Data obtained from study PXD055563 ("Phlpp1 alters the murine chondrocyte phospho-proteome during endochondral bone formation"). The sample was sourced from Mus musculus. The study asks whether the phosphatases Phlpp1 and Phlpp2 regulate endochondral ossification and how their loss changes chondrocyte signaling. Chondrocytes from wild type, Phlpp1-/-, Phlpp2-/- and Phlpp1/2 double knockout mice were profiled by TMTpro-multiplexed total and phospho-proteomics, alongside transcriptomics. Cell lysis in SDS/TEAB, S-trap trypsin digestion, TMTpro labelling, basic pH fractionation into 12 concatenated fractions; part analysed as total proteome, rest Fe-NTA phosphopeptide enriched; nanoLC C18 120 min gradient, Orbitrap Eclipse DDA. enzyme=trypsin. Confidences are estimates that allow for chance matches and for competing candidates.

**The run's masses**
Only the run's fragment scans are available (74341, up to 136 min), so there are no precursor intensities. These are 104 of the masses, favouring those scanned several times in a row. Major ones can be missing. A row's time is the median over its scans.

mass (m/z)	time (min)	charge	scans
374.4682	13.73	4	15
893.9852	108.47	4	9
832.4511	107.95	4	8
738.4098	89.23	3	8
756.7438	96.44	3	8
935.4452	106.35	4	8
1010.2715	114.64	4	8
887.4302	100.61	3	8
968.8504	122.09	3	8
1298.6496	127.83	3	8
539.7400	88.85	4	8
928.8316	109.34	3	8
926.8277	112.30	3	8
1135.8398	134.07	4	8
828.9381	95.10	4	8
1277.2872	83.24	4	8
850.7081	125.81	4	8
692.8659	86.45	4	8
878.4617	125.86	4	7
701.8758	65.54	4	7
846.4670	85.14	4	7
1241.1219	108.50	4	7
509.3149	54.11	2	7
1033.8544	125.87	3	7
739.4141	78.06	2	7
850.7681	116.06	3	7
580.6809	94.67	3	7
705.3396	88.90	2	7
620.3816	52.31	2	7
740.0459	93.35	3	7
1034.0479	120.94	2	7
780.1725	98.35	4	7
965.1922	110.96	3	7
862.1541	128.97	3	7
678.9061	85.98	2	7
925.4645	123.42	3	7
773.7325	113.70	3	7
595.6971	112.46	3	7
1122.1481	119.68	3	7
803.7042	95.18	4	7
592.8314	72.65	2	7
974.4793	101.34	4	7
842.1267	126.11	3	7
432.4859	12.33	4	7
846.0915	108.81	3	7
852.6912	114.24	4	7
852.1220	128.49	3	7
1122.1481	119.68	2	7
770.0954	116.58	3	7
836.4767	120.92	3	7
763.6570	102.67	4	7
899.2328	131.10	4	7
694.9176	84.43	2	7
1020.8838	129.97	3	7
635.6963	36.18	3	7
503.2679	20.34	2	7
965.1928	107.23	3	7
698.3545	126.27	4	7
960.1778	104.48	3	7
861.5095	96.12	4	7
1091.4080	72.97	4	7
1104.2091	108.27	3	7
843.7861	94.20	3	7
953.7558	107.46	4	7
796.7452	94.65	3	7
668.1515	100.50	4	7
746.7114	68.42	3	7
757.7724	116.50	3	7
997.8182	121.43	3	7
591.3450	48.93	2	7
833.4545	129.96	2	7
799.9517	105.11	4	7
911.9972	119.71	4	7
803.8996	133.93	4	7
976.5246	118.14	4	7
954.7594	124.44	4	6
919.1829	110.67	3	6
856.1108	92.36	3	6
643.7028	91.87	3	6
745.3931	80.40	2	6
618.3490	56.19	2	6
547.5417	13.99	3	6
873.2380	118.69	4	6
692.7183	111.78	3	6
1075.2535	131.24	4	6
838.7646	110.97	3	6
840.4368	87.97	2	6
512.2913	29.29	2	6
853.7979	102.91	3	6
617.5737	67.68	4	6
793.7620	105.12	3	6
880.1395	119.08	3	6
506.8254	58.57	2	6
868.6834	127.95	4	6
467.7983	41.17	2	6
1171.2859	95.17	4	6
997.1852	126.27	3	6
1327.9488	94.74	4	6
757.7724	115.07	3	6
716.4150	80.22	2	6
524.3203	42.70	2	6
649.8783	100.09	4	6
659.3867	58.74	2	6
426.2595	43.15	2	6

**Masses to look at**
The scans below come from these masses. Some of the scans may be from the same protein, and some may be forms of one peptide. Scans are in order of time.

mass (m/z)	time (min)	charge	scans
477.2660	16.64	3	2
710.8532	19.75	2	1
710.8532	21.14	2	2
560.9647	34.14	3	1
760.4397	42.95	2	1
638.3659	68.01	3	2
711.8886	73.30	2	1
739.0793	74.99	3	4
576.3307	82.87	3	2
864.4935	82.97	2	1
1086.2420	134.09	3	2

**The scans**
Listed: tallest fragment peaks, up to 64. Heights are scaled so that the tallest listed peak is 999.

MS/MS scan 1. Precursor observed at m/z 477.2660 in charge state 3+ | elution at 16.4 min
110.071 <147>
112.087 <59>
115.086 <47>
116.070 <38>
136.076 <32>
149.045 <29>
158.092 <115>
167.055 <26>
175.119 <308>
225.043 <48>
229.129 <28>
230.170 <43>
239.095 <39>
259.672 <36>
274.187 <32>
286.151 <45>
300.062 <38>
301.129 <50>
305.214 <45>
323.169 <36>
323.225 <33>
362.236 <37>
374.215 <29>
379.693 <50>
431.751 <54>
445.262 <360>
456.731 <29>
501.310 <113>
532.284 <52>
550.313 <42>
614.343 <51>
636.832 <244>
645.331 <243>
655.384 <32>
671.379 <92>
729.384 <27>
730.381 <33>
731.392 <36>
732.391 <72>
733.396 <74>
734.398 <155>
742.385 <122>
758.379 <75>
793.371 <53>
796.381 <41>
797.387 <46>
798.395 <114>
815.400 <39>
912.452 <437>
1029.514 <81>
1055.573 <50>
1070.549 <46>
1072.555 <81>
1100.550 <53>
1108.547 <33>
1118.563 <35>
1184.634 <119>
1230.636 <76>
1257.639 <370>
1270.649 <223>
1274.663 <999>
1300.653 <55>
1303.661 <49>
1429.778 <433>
Peak annotations:
| m/z | ion |
|---|---|
| 175.12 | y1 +R |
| 374.22 | y4 +AGA |
| 532.28 | y6 +GT |
| 645.33 | y7 +P[+15.9949] |
| 323.17 | y7 2+ |
| 758.38 | y8 +P[+15.9949] |
| 379.69 | y8 2+ |
| 815.40 | y9 +G |
| 912.45 | y10 +P |
| 456.73 | y10 2+ |
| 362.24 | b1 +[+304.2071]-G |
| 259.67 | b2 2+ +R |
| 1184.63 | b10 |
| 158.09 | y1-NH3 |
| 229.13 | y2-NH3 |
| 286.15 | y3-NH3 |
| 797.39 | y9-H2O |
| 501.31 | b2-NH3 |
| 655.38 | b4-NH3 |
| 1429.78 | precursor |
| 112.09 | immonium R-NH3 |
| 305.21 | intact tag |
Sequences that fit:
#1 [+304.2071]-GRPGP[+15.9949]P[+15.9949]GTAGAR [70%]
#2 [+304.2071]-GRP[+15.9949]GPP[+15.9949]GTAGAR [15%]
Protein: Collagen alpha-1(I) chain (Col1a1, P11087)

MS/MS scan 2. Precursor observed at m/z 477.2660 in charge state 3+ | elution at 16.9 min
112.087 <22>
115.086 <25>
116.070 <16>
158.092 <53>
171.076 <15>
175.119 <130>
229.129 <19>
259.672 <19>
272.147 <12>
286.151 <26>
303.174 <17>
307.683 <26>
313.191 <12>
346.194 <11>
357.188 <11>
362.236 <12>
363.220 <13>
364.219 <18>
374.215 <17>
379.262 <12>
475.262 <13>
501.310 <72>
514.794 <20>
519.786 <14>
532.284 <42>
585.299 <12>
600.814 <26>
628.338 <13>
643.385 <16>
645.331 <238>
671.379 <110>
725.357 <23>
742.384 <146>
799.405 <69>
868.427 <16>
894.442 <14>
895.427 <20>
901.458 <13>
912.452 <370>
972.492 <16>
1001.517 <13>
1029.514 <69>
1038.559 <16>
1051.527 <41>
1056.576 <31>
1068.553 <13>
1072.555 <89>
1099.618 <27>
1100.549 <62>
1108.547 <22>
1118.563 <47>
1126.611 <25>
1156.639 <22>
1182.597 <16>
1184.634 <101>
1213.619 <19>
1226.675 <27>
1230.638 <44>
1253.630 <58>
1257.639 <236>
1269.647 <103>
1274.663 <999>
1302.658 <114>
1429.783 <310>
Peak annotations:
| m/z | ion |
|---|---|
| 175.12 | y1 +R |
| 303.17 | y3 +GA |
| 374.22 | y4 +A |
| 475.26 | y5 +T |
| 532.28 | y6 +G |
| 645.33 | y7 +P[+15.9949] |
| 742.38 | y8 +P |
| 799.41 | y9 +G |
| 912.45 | y10 +P[+15.9949] |
| 1068.55 | y11 +R |
| 362.24 | b1 +[+304.2071]-G |
| 259.67 | b2 2+ +R |
| 1056.58 | b8 |
| 1184.63 | b10 +AG |
| 628.34 | b11 2+ +A |
| 158.09 | y1-NH3 |
| 229.13 | y2-NH3 |
| 286.15 | y3-NH3 |
| 357.19 | y4-NH3 |
| 725.36 | y8-NH3 |
| 894.44 | y10-H2O |
| 895.43 | y10-NH3 |
| 1051.53 | y11-NH3 |
| 501.31 | b2-NH3 |
| 307.68 | b3-NH3 2+ |
| 671.38 | b4-NH3 |
| 1038.56 | b8-H2O |
| 519.79 | b8-H2O 2+ |
| 1156.64 | a10 |
| 1429.78 | precursor |
| 112.09 | immonium R-NH3 |
Sequences that fit:
#1 [+304.2071]-GRP[+15.9949]GPP[+15.9949]GTAGAR [90%]
Protein: Collagen alpha-1(I) chain (Col1a1, P11087)

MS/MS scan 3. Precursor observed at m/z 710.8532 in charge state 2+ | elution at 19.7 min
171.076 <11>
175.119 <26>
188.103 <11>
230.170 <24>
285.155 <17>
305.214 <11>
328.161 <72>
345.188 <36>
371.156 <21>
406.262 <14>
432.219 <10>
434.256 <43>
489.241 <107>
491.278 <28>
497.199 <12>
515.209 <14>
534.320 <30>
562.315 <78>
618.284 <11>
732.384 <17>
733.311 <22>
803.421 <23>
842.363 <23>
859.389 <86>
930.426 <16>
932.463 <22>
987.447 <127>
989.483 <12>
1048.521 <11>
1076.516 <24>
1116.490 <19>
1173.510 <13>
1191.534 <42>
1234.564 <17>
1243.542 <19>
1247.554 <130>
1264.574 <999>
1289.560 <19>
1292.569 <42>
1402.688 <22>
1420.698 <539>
Peak annotations:
| m/z | ion |
|---|---|
| 175.12 | y1 +R |
| 345.19 | y3 +P[+15.9949]G |
| 432.22 | y4 +S |
| 489.24 | y5 +G |
| 618.28 | y6 +E |
| 930.43 | y10 |
| 987.45 | y11 +G |
| 434.26 | b1 +[+304.2071]-E |
| 491.28 | b2 +G |
| 732.38 | b5 +SPG |
| 803.42 | b6 +A |
| 932.46 | b7 +E |
| 989.48 | b8 +G |
| 1076.52 | b9 +S |
| 328.16 | y3-NH3 |
| 406.26 | a1 |
| 1048.52 | a9 |
| 1420.70 | precursor |
| 305.21 | intact tag |
Sequences that fit:
#1 [+304.2071]-EGSPGAEGSP[+15.9949]GR [75%]
#2 something else [25%]
Protein: Collagen alpha-1(I) chain (Col1a1, P11087), if the peptide is right

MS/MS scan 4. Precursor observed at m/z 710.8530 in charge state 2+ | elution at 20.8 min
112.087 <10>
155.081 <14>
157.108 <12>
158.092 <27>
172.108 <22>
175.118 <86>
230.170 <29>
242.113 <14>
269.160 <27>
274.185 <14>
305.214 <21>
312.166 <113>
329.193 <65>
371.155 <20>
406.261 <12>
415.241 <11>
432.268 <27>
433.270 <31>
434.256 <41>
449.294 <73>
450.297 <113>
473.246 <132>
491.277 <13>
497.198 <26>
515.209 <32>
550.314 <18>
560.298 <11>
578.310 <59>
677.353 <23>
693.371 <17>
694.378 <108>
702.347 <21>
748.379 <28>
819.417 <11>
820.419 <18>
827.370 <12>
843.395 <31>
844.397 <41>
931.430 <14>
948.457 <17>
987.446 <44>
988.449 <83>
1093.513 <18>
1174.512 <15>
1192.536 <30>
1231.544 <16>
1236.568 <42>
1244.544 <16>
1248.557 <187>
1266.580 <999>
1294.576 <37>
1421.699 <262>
Peak annotations:
| m/z | ion |
|---|---|
| 175.12 | y1 +R |
| 329.19 | y3 +PG |
| 473.25 | y5 +GS |
| 843.40 | y9 |
| 987.45 | y11 +GS |
| 434.26 | b1 +[+304.2071]-E |
| 491.28 | b2 +G |
| 578.31 | b3 +S |
| 748.38 | b5 +P[+15.9949]G |
| 819.42 | b6 +A |
| 948.46 | b7 +E |
| 157.11 | y1-H2O |
| 158.09 | y1-NH3 |
| 312.17 | y3-NH3 |
| 560.30 | b3-H2O |
| 406.26 | a1 |
| 550.31 | a3 |
| 242.11 | internal P[+15.9949]GA |
| 371.16 | internal P[+15.9949]GAE |
| 515.21 | internal P[+15.9949]GAEGS |
| 112.09 | immonium R-NH3 |
| 305.21 | intact tag |
Sequences that fit:
#1 [+304.2071]-EGSP[+15.9949]GAEGSPGR [75%]
#2 something else [25%]
Protein: Collagen alpha-1(I) chain (Col1a1, P11087), if the peptide is right

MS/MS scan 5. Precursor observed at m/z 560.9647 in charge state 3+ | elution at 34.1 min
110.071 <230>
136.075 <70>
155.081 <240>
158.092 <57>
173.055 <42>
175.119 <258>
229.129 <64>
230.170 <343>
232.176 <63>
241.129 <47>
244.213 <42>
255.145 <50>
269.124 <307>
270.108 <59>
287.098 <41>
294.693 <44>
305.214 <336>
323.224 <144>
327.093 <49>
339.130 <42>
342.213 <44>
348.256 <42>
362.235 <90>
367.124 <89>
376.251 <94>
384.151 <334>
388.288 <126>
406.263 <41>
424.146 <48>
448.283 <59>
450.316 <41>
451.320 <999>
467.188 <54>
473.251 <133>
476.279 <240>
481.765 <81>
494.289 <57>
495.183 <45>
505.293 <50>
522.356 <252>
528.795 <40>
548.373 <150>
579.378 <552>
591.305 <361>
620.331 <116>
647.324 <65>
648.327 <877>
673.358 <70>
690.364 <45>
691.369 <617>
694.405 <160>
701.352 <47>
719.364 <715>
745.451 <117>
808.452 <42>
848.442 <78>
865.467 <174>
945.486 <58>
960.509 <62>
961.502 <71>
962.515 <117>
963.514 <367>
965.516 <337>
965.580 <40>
Peak annotations:
| m/z | ion |
|---|---|
| 451.32 | y1 +K[+304.2071] |
| 522.36 | y2 +A |
| 579.38 | y3 +G |
| 694.41 | y4 +D |
| 808.45 | y5 +N |
| 865.47 | y6 +G |
| 962.52 | y7 +P |
| 481.77 | y7 2+ |
| 362.24 | b1 +[+304.2071]-G |
| 476.28 | b2 +N |
| 591.31 | b3 +N[+0.9840] |
| 648.33 | b4 +G |
| 719.36 | b5 +A |
| 848.44 | y6-NH3 |
| 473.25 | y7-NH3 2+ |
| 701.35 | b5-H2O |
| 448.28 | a2 |
| 620.33 | a4 |
| 691.37 | a5 |
| 155.08 | internal PG |
| 173.06 | internal N[+0.9840]G |
| 269.12 | internal PGN |
| 287.10 | internal NN[+0.9840]G |
| 384.15 | internal PGND |
| 305.21 | intact tag |
Sequences that fit:
#1 [+304.2071]-GNN[+0.9840]GAPGNDGAK[+304.2071] [99%]
Protein: Collagen alpha-1(I) chain (Col1a1, P11087)

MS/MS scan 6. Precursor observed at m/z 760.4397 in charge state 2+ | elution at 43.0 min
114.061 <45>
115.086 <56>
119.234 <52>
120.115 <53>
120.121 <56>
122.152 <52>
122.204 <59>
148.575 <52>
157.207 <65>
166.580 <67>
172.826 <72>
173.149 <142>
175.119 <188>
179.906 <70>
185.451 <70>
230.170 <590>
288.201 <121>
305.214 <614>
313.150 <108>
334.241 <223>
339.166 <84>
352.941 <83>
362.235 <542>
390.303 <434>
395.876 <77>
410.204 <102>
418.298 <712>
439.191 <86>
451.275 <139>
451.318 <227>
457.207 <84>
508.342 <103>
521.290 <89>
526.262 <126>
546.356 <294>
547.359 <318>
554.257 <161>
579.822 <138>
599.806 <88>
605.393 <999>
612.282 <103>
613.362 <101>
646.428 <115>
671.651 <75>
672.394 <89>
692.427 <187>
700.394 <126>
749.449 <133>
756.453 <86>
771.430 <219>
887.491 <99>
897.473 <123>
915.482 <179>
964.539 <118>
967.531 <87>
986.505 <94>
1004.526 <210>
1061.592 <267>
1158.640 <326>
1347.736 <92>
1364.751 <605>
Peak annotations:
| m/z | ion |
|---|---|
| 451.32 | y1 +K[+304.2071] |
| 508.34 | y2 +G |
| 605.39 | y3 +P |
| 692.43 | y4 +S |
| 749.45 | y5 +G |
| 964.54 | y8 +GSA |
| 1061.59 | y9 +P |
| 1158.64 | y10 +P |
| 579.82 | y10 2+ |
| 362.24 | b1 +[+304.2071]-G |
| 613.36 | b4 +PPG |
| 700.39 | b5 +S |
| 771.43 | b6 +A |
| 915.48 | b8 +GS |
| 897.47 | b8-H2O |
| 334.24 | a1 |
| 672.39 | a5 |
| 887.49 | a8 |
| 313.15 | internal PGSA |
| 339.17 | internal PPGS |
| 410.20 | internal PPGSA |
| 457.21 | internal PGSAGS |
| 305.21 | intact tag |
Sequences that fit:
#1 [+304.2071]-GPPGSAGSPGK[+304.2071] [99%]
Protein: Collagen alpha-1(I) chain (Col1a1, P11087)

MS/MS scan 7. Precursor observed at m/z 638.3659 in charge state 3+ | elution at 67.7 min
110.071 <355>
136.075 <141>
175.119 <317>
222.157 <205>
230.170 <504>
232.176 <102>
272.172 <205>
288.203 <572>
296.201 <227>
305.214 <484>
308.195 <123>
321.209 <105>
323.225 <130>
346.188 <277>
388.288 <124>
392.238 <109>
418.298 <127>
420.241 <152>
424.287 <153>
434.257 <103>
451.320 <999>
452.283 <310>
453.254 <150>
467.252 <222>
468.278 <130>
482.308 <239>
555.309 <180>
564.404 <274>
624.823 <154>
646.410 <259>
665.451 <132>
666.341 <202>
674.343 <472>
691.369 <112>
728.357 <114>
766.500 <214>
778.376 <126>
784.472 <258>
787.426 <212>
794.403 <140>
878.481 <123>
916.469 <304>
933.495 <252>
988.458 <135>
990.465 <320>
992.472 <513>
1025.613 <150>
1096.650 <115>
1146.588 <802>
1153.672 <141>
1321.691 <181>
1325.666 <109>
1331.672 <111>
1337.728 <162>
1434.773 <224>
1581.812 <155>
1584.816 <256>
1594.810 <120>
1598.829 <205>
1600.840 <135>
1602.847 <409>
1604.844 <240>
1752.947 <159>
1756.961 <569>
Peak annotations:
| m/z | ion |
|---|---|
| 451.32 | y1 +K[+304.2071] |
| 564.40 | y2 +L |
| 665.45 | y3 +T |
| 766.50 | y4 +T |
| 420.24 | b1 +[+304.2071]-D |
| 691.37 | b3 +RD |
| 346.19 | b3 2+ |
| 933.50 | b5 +LE |
| 467.25 | b5 2+ |
| 624.82 | b8 2+ +VDT |
| 674.34 | b3-NH3 |
| 787.43 | b4-NH3 |
| 916.47 | b5-NH3 |
| 1331.67 | b9-H2O |
| 666.34 | b9-H2O 2+ |
| 305.21 | intact tag |
Sequences that fit:
#1 [+304.2071]-DRDLEVDTTLK[+304.2071] [99%]
Protein: Collagen alpha-1(I) chain (Col1a1, P11087)

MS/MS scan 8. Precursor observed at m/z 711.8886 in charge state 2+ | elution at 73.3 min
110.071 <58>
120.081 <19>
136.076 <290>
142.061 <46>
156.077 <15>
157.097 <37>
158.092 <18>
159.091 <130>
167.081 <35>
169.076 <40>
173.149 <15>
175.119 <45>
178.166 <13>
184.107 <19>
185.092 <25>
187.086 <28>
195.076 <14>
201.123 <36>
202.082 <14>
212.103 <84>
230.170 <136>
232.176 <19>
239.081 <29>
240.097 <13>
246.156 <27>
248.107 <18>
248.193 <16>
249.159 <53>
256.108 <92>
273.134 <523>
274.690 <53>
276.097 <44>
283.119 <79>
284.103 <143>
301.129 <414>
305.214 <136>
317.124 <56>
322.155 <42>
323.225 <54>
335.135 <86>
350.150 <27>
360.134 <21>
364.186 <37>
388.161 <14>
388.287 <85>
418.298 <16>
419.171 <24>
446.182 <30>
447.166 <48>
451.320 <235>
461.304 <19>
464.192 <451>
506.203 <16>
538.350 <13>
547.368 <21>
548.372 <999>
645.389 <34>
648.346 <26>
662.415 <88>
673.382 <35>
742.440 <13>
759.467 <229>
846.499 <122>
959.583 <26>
Peak annotations:
| m/z | ion |
|---|---|
| 451.32 | y1 +K[+304.2071] |
| 548.37 | y2 +P |
| 662.42 | y3 +N |
| 759.47 | y4 +P |
| 846.50 | y5 +S |
| 959.58 | y6 +I |
| 301.13 | b2 +NW |
| 464.19 | b3 +Y |
| 645.39 | y3-NH3 |
| 742.44 | y4-NH3 |
| 283.12 | b2-H2O |
| 284.10 | b2-NH3 |
| 446.18 | b3-H2O |
| 447.17 | b3-NH3 |
| 273.13 | a2 |
| 157.10 | internal SP-CO |
| 167.08 | internal SP-H2O |
| 184.11 | internal PN-CO |
| 185.09 | internal SP |
| 201.12 | internal IS |
| 212.10 | internal PN |
| 322.16 | internal WY-CO |
| 350.15 | internal WY |
| 364.19 | internal YIS |
| 136.08 | immonium Y |
| 159.09 | immonium W |
| 305.21 | intact tag |
Sequences that fit:
#1 NWYISPNPK[+304.2071] [99%]
Protein: Collagen alpha-1(I) chain (Col1a1, P11087)

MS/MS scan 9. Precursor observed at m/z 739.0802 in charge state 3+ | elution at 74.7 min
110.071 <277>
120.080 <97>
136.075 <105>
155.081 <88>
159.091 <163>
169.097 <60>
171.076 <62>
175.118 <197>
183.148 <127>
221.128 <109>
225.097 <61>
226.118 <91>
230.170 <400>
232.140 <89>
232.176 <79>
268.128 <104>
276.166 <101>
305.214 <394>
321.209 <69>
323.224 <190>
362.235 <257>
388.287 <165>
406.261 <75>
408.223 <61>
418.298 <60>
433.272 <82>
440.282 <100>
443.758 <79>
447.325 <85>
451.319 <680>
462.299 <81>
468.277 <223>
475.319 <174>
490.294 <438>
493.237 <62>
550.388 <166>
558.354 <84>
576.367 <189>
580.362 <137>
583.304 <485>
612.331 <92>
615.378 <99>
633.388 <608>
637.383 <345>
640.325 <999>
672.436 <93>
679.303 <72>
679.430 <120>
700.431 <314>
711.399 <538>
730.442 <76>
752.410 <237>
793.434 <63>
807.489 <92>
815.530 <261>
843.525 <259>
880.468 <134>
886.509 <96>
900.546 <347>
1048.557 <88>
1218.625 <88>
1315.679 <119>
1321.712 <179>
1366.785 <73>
Peak annotations: -
Sequences that fit: no reliable match

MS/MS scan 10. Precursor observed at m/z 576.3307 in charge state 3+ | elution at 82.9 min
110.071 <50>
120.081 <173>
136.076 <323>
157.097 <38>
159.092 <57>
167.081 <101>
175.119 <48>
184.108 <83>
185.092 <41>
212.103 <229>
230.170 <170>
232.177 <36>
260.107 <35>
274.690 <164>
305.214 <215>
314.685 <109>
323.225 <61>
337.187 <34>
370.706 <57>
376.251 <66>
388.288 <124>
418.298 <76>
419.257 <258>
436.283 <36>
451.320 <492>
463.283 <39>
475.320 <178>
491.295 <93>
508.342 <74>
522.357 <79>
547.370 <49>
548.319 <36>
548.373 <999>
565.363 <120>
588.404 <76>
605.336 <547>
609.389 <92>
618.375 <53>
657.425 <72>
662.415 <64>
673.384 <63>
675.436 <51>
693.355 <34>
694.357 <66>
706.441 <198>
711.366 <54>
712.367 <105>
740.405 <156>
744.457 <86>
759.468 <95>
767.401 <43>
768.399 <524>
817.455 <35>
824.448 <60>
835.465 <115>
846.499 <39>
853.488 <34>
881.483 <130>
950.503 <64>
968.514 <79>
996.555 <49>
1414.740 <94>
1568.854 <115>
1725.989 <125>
Compared with scan 8, the neutral mass is about 304.21 Da heavier. Shared peaks include that scan's y1, y2, y3, y4 and y5. Moved by the same mass: scan 8's b2 to 605.34, b3 to 768.40.
Peak annotations:
| m/z | ion |
|---|---|
| 451.32 | y1 +K[+304.2071] |
| 548.37 | y2 +P |
| 274.69 | y2 2+ |
| 662.42 | y3 +N |
| 759.47 | y4 +P |
| 846.50 | y5 +S |
| 419.26 | b1 +[+304.2071]-N |
| 605.34 | b2 +W |
| 768.40 | b3 +Y |
| 881.48 | b4 +I |
| 968.51 | b5 +S |
| 950.50 | b5-H2O |
| 740.41 | a3 |
| 853.49 | a4 |
| 157.10 | internal SP-CO |
| 167.08 | internal SP-H2O |
| 184.11 | internal PN-CO |
| 185.09 | internal SP |
| 212.10 | internal PN |
| 136.08 | immonium Y |
| 159.09 | immonium W |
| 305.21 | intact tag |
Sequences that fit:
#1 [+304.2071]-NWYISPNPK[+304.2071] [99%]
Protein: Collagen alpha-1(I) chain (Col1a1, P11087)

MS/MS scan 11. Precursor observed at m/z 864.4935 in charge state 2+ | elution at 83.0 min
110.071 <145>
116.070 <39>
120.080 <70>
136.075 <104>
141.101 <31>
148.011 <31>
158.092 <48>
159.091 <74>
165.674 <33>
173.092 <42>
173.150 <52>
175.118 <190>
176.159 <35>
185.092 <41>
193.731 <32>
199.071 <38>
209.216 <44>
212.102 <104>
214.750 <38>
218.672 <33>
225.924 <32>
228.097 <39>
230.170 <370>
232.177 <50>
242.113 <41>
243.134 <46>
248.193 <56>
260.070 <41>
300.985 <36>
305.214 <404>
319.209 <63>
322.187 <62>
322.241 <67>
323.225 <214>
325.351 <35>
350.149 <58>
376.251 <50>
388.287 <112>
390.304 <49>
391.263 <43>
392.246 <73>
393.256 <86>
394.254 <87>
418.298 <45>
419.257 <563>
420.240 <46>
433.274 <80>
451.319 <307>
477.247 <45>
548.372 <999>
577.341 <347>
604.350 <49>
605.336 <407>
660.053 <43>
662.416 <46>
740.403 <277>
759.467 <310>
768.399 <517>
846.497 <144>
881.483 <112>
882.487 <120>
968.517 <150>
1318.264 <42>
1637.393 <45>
Peak annotations:
| m/z | ion |
|---|---|
| 451.32 | y1 +K[+304.2071] |
| 548.37 | y2 +P |
| 662.42 | y3 +N |
| 759.47 | y4 +P |
| 846.50 | y5 +S |
| 419.26 | b1 +[+304.2071]-N |
| 605.34 | b2 +W |
| 768.40 | b3 +Y |
| 881.48 | b4 +I |
| 968.52 | b5 +S |
| 391.26 | a1 |
| 577.34 | a2 |
| 740.40 | a3 |
| 185.09 | internal SP |
| 212.10 | internal PN |
| 350.15 | internal WY |
| 136.08 | immonium Y |
| 159.09 | immonium W |
| 305.21 | intact tag |
| 882.49 | b4 isotope |
Sequences that fit:
#1 [+304.2071]-NWYISPNPK[+304.2071] isolated at M+1 [99%]
Protein: Collagen alpha-1(I) chain (Col1a1, P11087)

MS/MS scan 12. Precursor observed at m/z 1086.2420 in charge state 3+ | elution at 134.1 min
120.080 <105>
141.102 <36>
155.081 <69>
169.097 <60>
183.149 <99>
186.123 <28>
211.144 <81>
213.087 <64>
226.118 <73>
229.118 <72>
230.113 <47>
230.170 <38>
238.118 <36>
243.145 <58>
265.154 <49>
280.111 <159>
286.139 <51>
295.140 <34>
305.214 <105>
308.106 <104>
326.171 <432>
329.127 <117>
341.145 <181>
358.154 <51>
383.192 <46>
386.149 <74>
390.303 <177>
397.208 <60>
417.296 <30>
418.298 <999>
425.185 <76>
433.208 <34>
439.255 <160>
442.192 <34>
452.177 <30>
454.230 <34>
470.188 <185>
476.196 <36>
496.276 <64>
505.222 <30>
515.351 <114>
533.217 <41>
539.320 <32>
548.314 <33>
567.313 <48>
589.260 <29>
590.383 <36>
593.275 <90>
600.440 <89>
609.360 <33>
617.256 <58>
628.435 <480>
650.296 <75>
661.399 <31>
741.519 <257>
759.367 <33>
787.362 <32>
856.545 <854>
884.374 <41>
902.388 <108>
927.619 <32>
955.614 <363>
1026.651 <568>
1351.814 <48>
Peak annotations:
| m/z | ion |
|---|---|
| 265.15 | y2 +FV |
| 425.19 | y3 +C[+57.0215] |
| 593.28 | y5 +PA |
| 650.30 | y6 +G |
| 418.30 | b1 +[+304.2071]-L |
| 515.35 | b2 +P |
| 628.44 | b3 +I |
| 741.52 | b4 +I |
| 856.55 | b5 +D |
| 955.61 | b6 +V |
| 1026.65 | b7 +A |
| 1351.81 | b10 +PLD |
| 390.30 | a1 |
| 600.44 | a3 |
| 927.62 | a6 |
| 141.10 | internal AP-CO |
| 155.08 | internal GP |
| 169.10 | internal AP |
| 183.15 | internal PI-CO |
| 211.14 | internal PI |
| 213.09 | internal PD |
| 226.12 | internal GAP |
| 229.12 | internal ID |
| 280.11 | internal C[+57.0215]F-CO |
| 286.14 | internal DVA |
| 308.11 | internal C[+57.0215]F |
| 326.17 | internal PLD |
| 329.13 | internal PAC[+57.0215] |
| 341.15 | internal PDQ |
| 383.19 | internal DVAP |
| 386.15 | internal GPAC[+57.0215] |
| 397.21 | internal APLD |
| 433.21 | internal FGLD |
| 439.26 | internal PIID |
| 470.19 | internal PDQE |
| 476.20 | internal PAC[+57.0215]F |
| 496.28 | internal PLDIG |
| 567.31 | internal PLDIGA |
| 609.36 | internal PIIDVA |
| 617.26 | internal PDQEF |
| 120.08 | immonium F |
| 305.21 | intact tag |
Sequences that fit:
#1 [+304.2071]-LPIIDVAPLDIGAPDQEFGLDIGPAC[+57.0215]FV [90%]
Protein: Collagen alpha-1(I) chain (Col1a1, P11087)

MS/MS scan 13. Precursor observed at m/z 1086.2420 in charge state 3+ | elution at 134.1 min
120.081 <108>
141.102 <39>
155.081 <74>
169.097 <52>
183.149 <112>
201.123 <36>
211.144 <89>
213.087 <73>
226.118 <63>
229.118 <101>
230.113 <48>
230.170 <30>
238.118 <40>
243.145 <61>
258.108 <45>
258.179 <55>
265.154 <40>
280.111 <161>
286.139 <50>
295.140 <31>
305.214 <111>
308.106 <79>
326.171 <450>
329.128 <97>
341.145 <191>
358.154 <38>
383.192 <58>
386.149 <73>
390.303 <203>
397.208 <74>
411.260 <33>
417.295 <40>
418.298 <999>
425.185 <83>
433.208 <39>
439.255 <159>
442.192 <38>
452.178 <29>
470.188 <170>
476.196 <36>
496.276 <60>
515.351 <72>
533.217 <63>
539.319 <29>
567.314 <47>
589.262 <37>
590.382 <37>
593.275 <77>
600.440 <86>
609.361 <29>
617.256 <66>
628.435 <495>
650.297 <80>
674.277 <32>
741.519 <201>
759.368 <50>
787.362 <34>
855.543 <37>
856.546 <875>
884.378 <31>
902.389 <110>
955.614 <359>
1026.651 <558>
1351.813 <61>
The same precursor as scan 12 and at about the same time. Shared peaks include scan 12's b5, b6, b7, b10, y2, y3, y5 and y6.
Peak annotations:
| m/z | ion |
|---|---|
| 265.15 | y2 +FV |
| 425.19 | y3 +C[+57.0215] |
| 593.28 | y5 +PA |
| 650.30 | y6 +G |
| 418.30 | b1 +[+304.2071]-L |
| 515.35 | b2 +P |
| 628.44 | b3 +I |
| 741.52 | b4 +I |
| 856.55 | b5 +D |
| 955.61 | b6 +V |
| 1026.65 | b7 +A |
| 1351.81 | b10 +PLD |
| 390.30 | a1 |
| 600.44 | a3 |
| 141.10 | internal AP-CO |
| 155.08 | internal GP |
| 169.10 | internal AP |
| 183.15 | internal PI-CO |
| 201.12 | internal ID-CO |
| 211.14 | internal PI |
| 213.09 | internal PD |
| 226.12 | internal GAP |
| 229.12 | internal ID |
| 230.11 | internal QE-CO |
| 258.11 | internal QE |
| 280.11 | internal C[+57.0215]F-CO |
| 286.14 | internal DVA |
| 308.11 | internal C[+57.0215]F |
| 326.17 | internal PLD |
| 329.13 | internal PAC[+57.0215] |
| 341.15 | internal PDQ |
| 383.19 | internal DVAP |
| 386.15 | internal GPAC[+57.0215] |
| 397.21 | internal APLD |
| 433.21 | internal FGLD |
| 439.26 | internal PIID |
| 470.19 | internal PDQE |
| 476.20 | internal PAC[+57.0215]F |
| 496.28 | internal PLDIG |
| 567.31 | internal PLDIGA |
| 609.36 | internal PIIDVA |
| 617.26 | internal PDQEF |
| 674.28 | internal PDQEFG |
| 120.08 | immonium F |
| 305.21 | intact tag |
Sequences that fit:
#1 [+304.2071]-LPIIDVAPLDIGAPDQEFGLDIGPAC[+57.0215]FV [90%]
Protein: Collagen alpha-1(I) chain (Col1a1, P11087)

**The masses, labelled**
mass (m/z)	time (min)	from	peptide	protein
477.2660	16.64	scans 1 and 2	[+304.2071]-GRP[+15.9949]GPP[+15.9949]GTAGAR	Col1a1
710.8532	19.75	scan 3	[+304.2071]-EGSPGAEGSP[+15.9949]GR (uncertain)	Col1a1, if the peptide is right
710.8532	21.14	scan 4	[+304.2071]-EGSP[+15.9949]GAEGSPGR (uncertain)	Col1a1, if the peptide is right
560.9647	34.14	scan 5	[+304.2071]-GNN[+0.9840]GAPGNDGAK[+304.2071]	Col1a1
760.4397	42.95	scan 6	[+304.2071]-GPPGSAGSPGK[+304.2071]	Col1a1
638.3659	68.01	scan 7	[+304.2071]-DRDLEVDTTLK[+304.2071]	Col1a1
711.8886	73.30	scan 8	NWYISPNPK[+304.2071]	Col1a1
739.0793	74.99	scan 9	unknown	-
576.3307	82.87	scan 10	[+304.2071]-NWYISPNPK[+304.2071]	Col1a1
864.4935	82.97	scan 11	[+304.2071]-NWYISPNPK[+304.2071] isolated at M+1	Col1a1
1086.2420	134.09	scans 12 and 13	[+304.2071]-LPIIDVAPLDIGAPDQEFGLDIGPAC[+57.0215]FV	Col1a1

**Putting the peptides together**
- Scans 1, 2, 5, 6, 7, 8, 10, 11, 12 and 13: 6 peptides of Collagen alpha-1(I) chain (Col1a1, P11087). These scans cover residues 300-311, 687-698, 1131-1141, 1215-1225, 1300-1308 and 1426-1453 of its 1453 residues. Scans 3 and 4 may belong here too.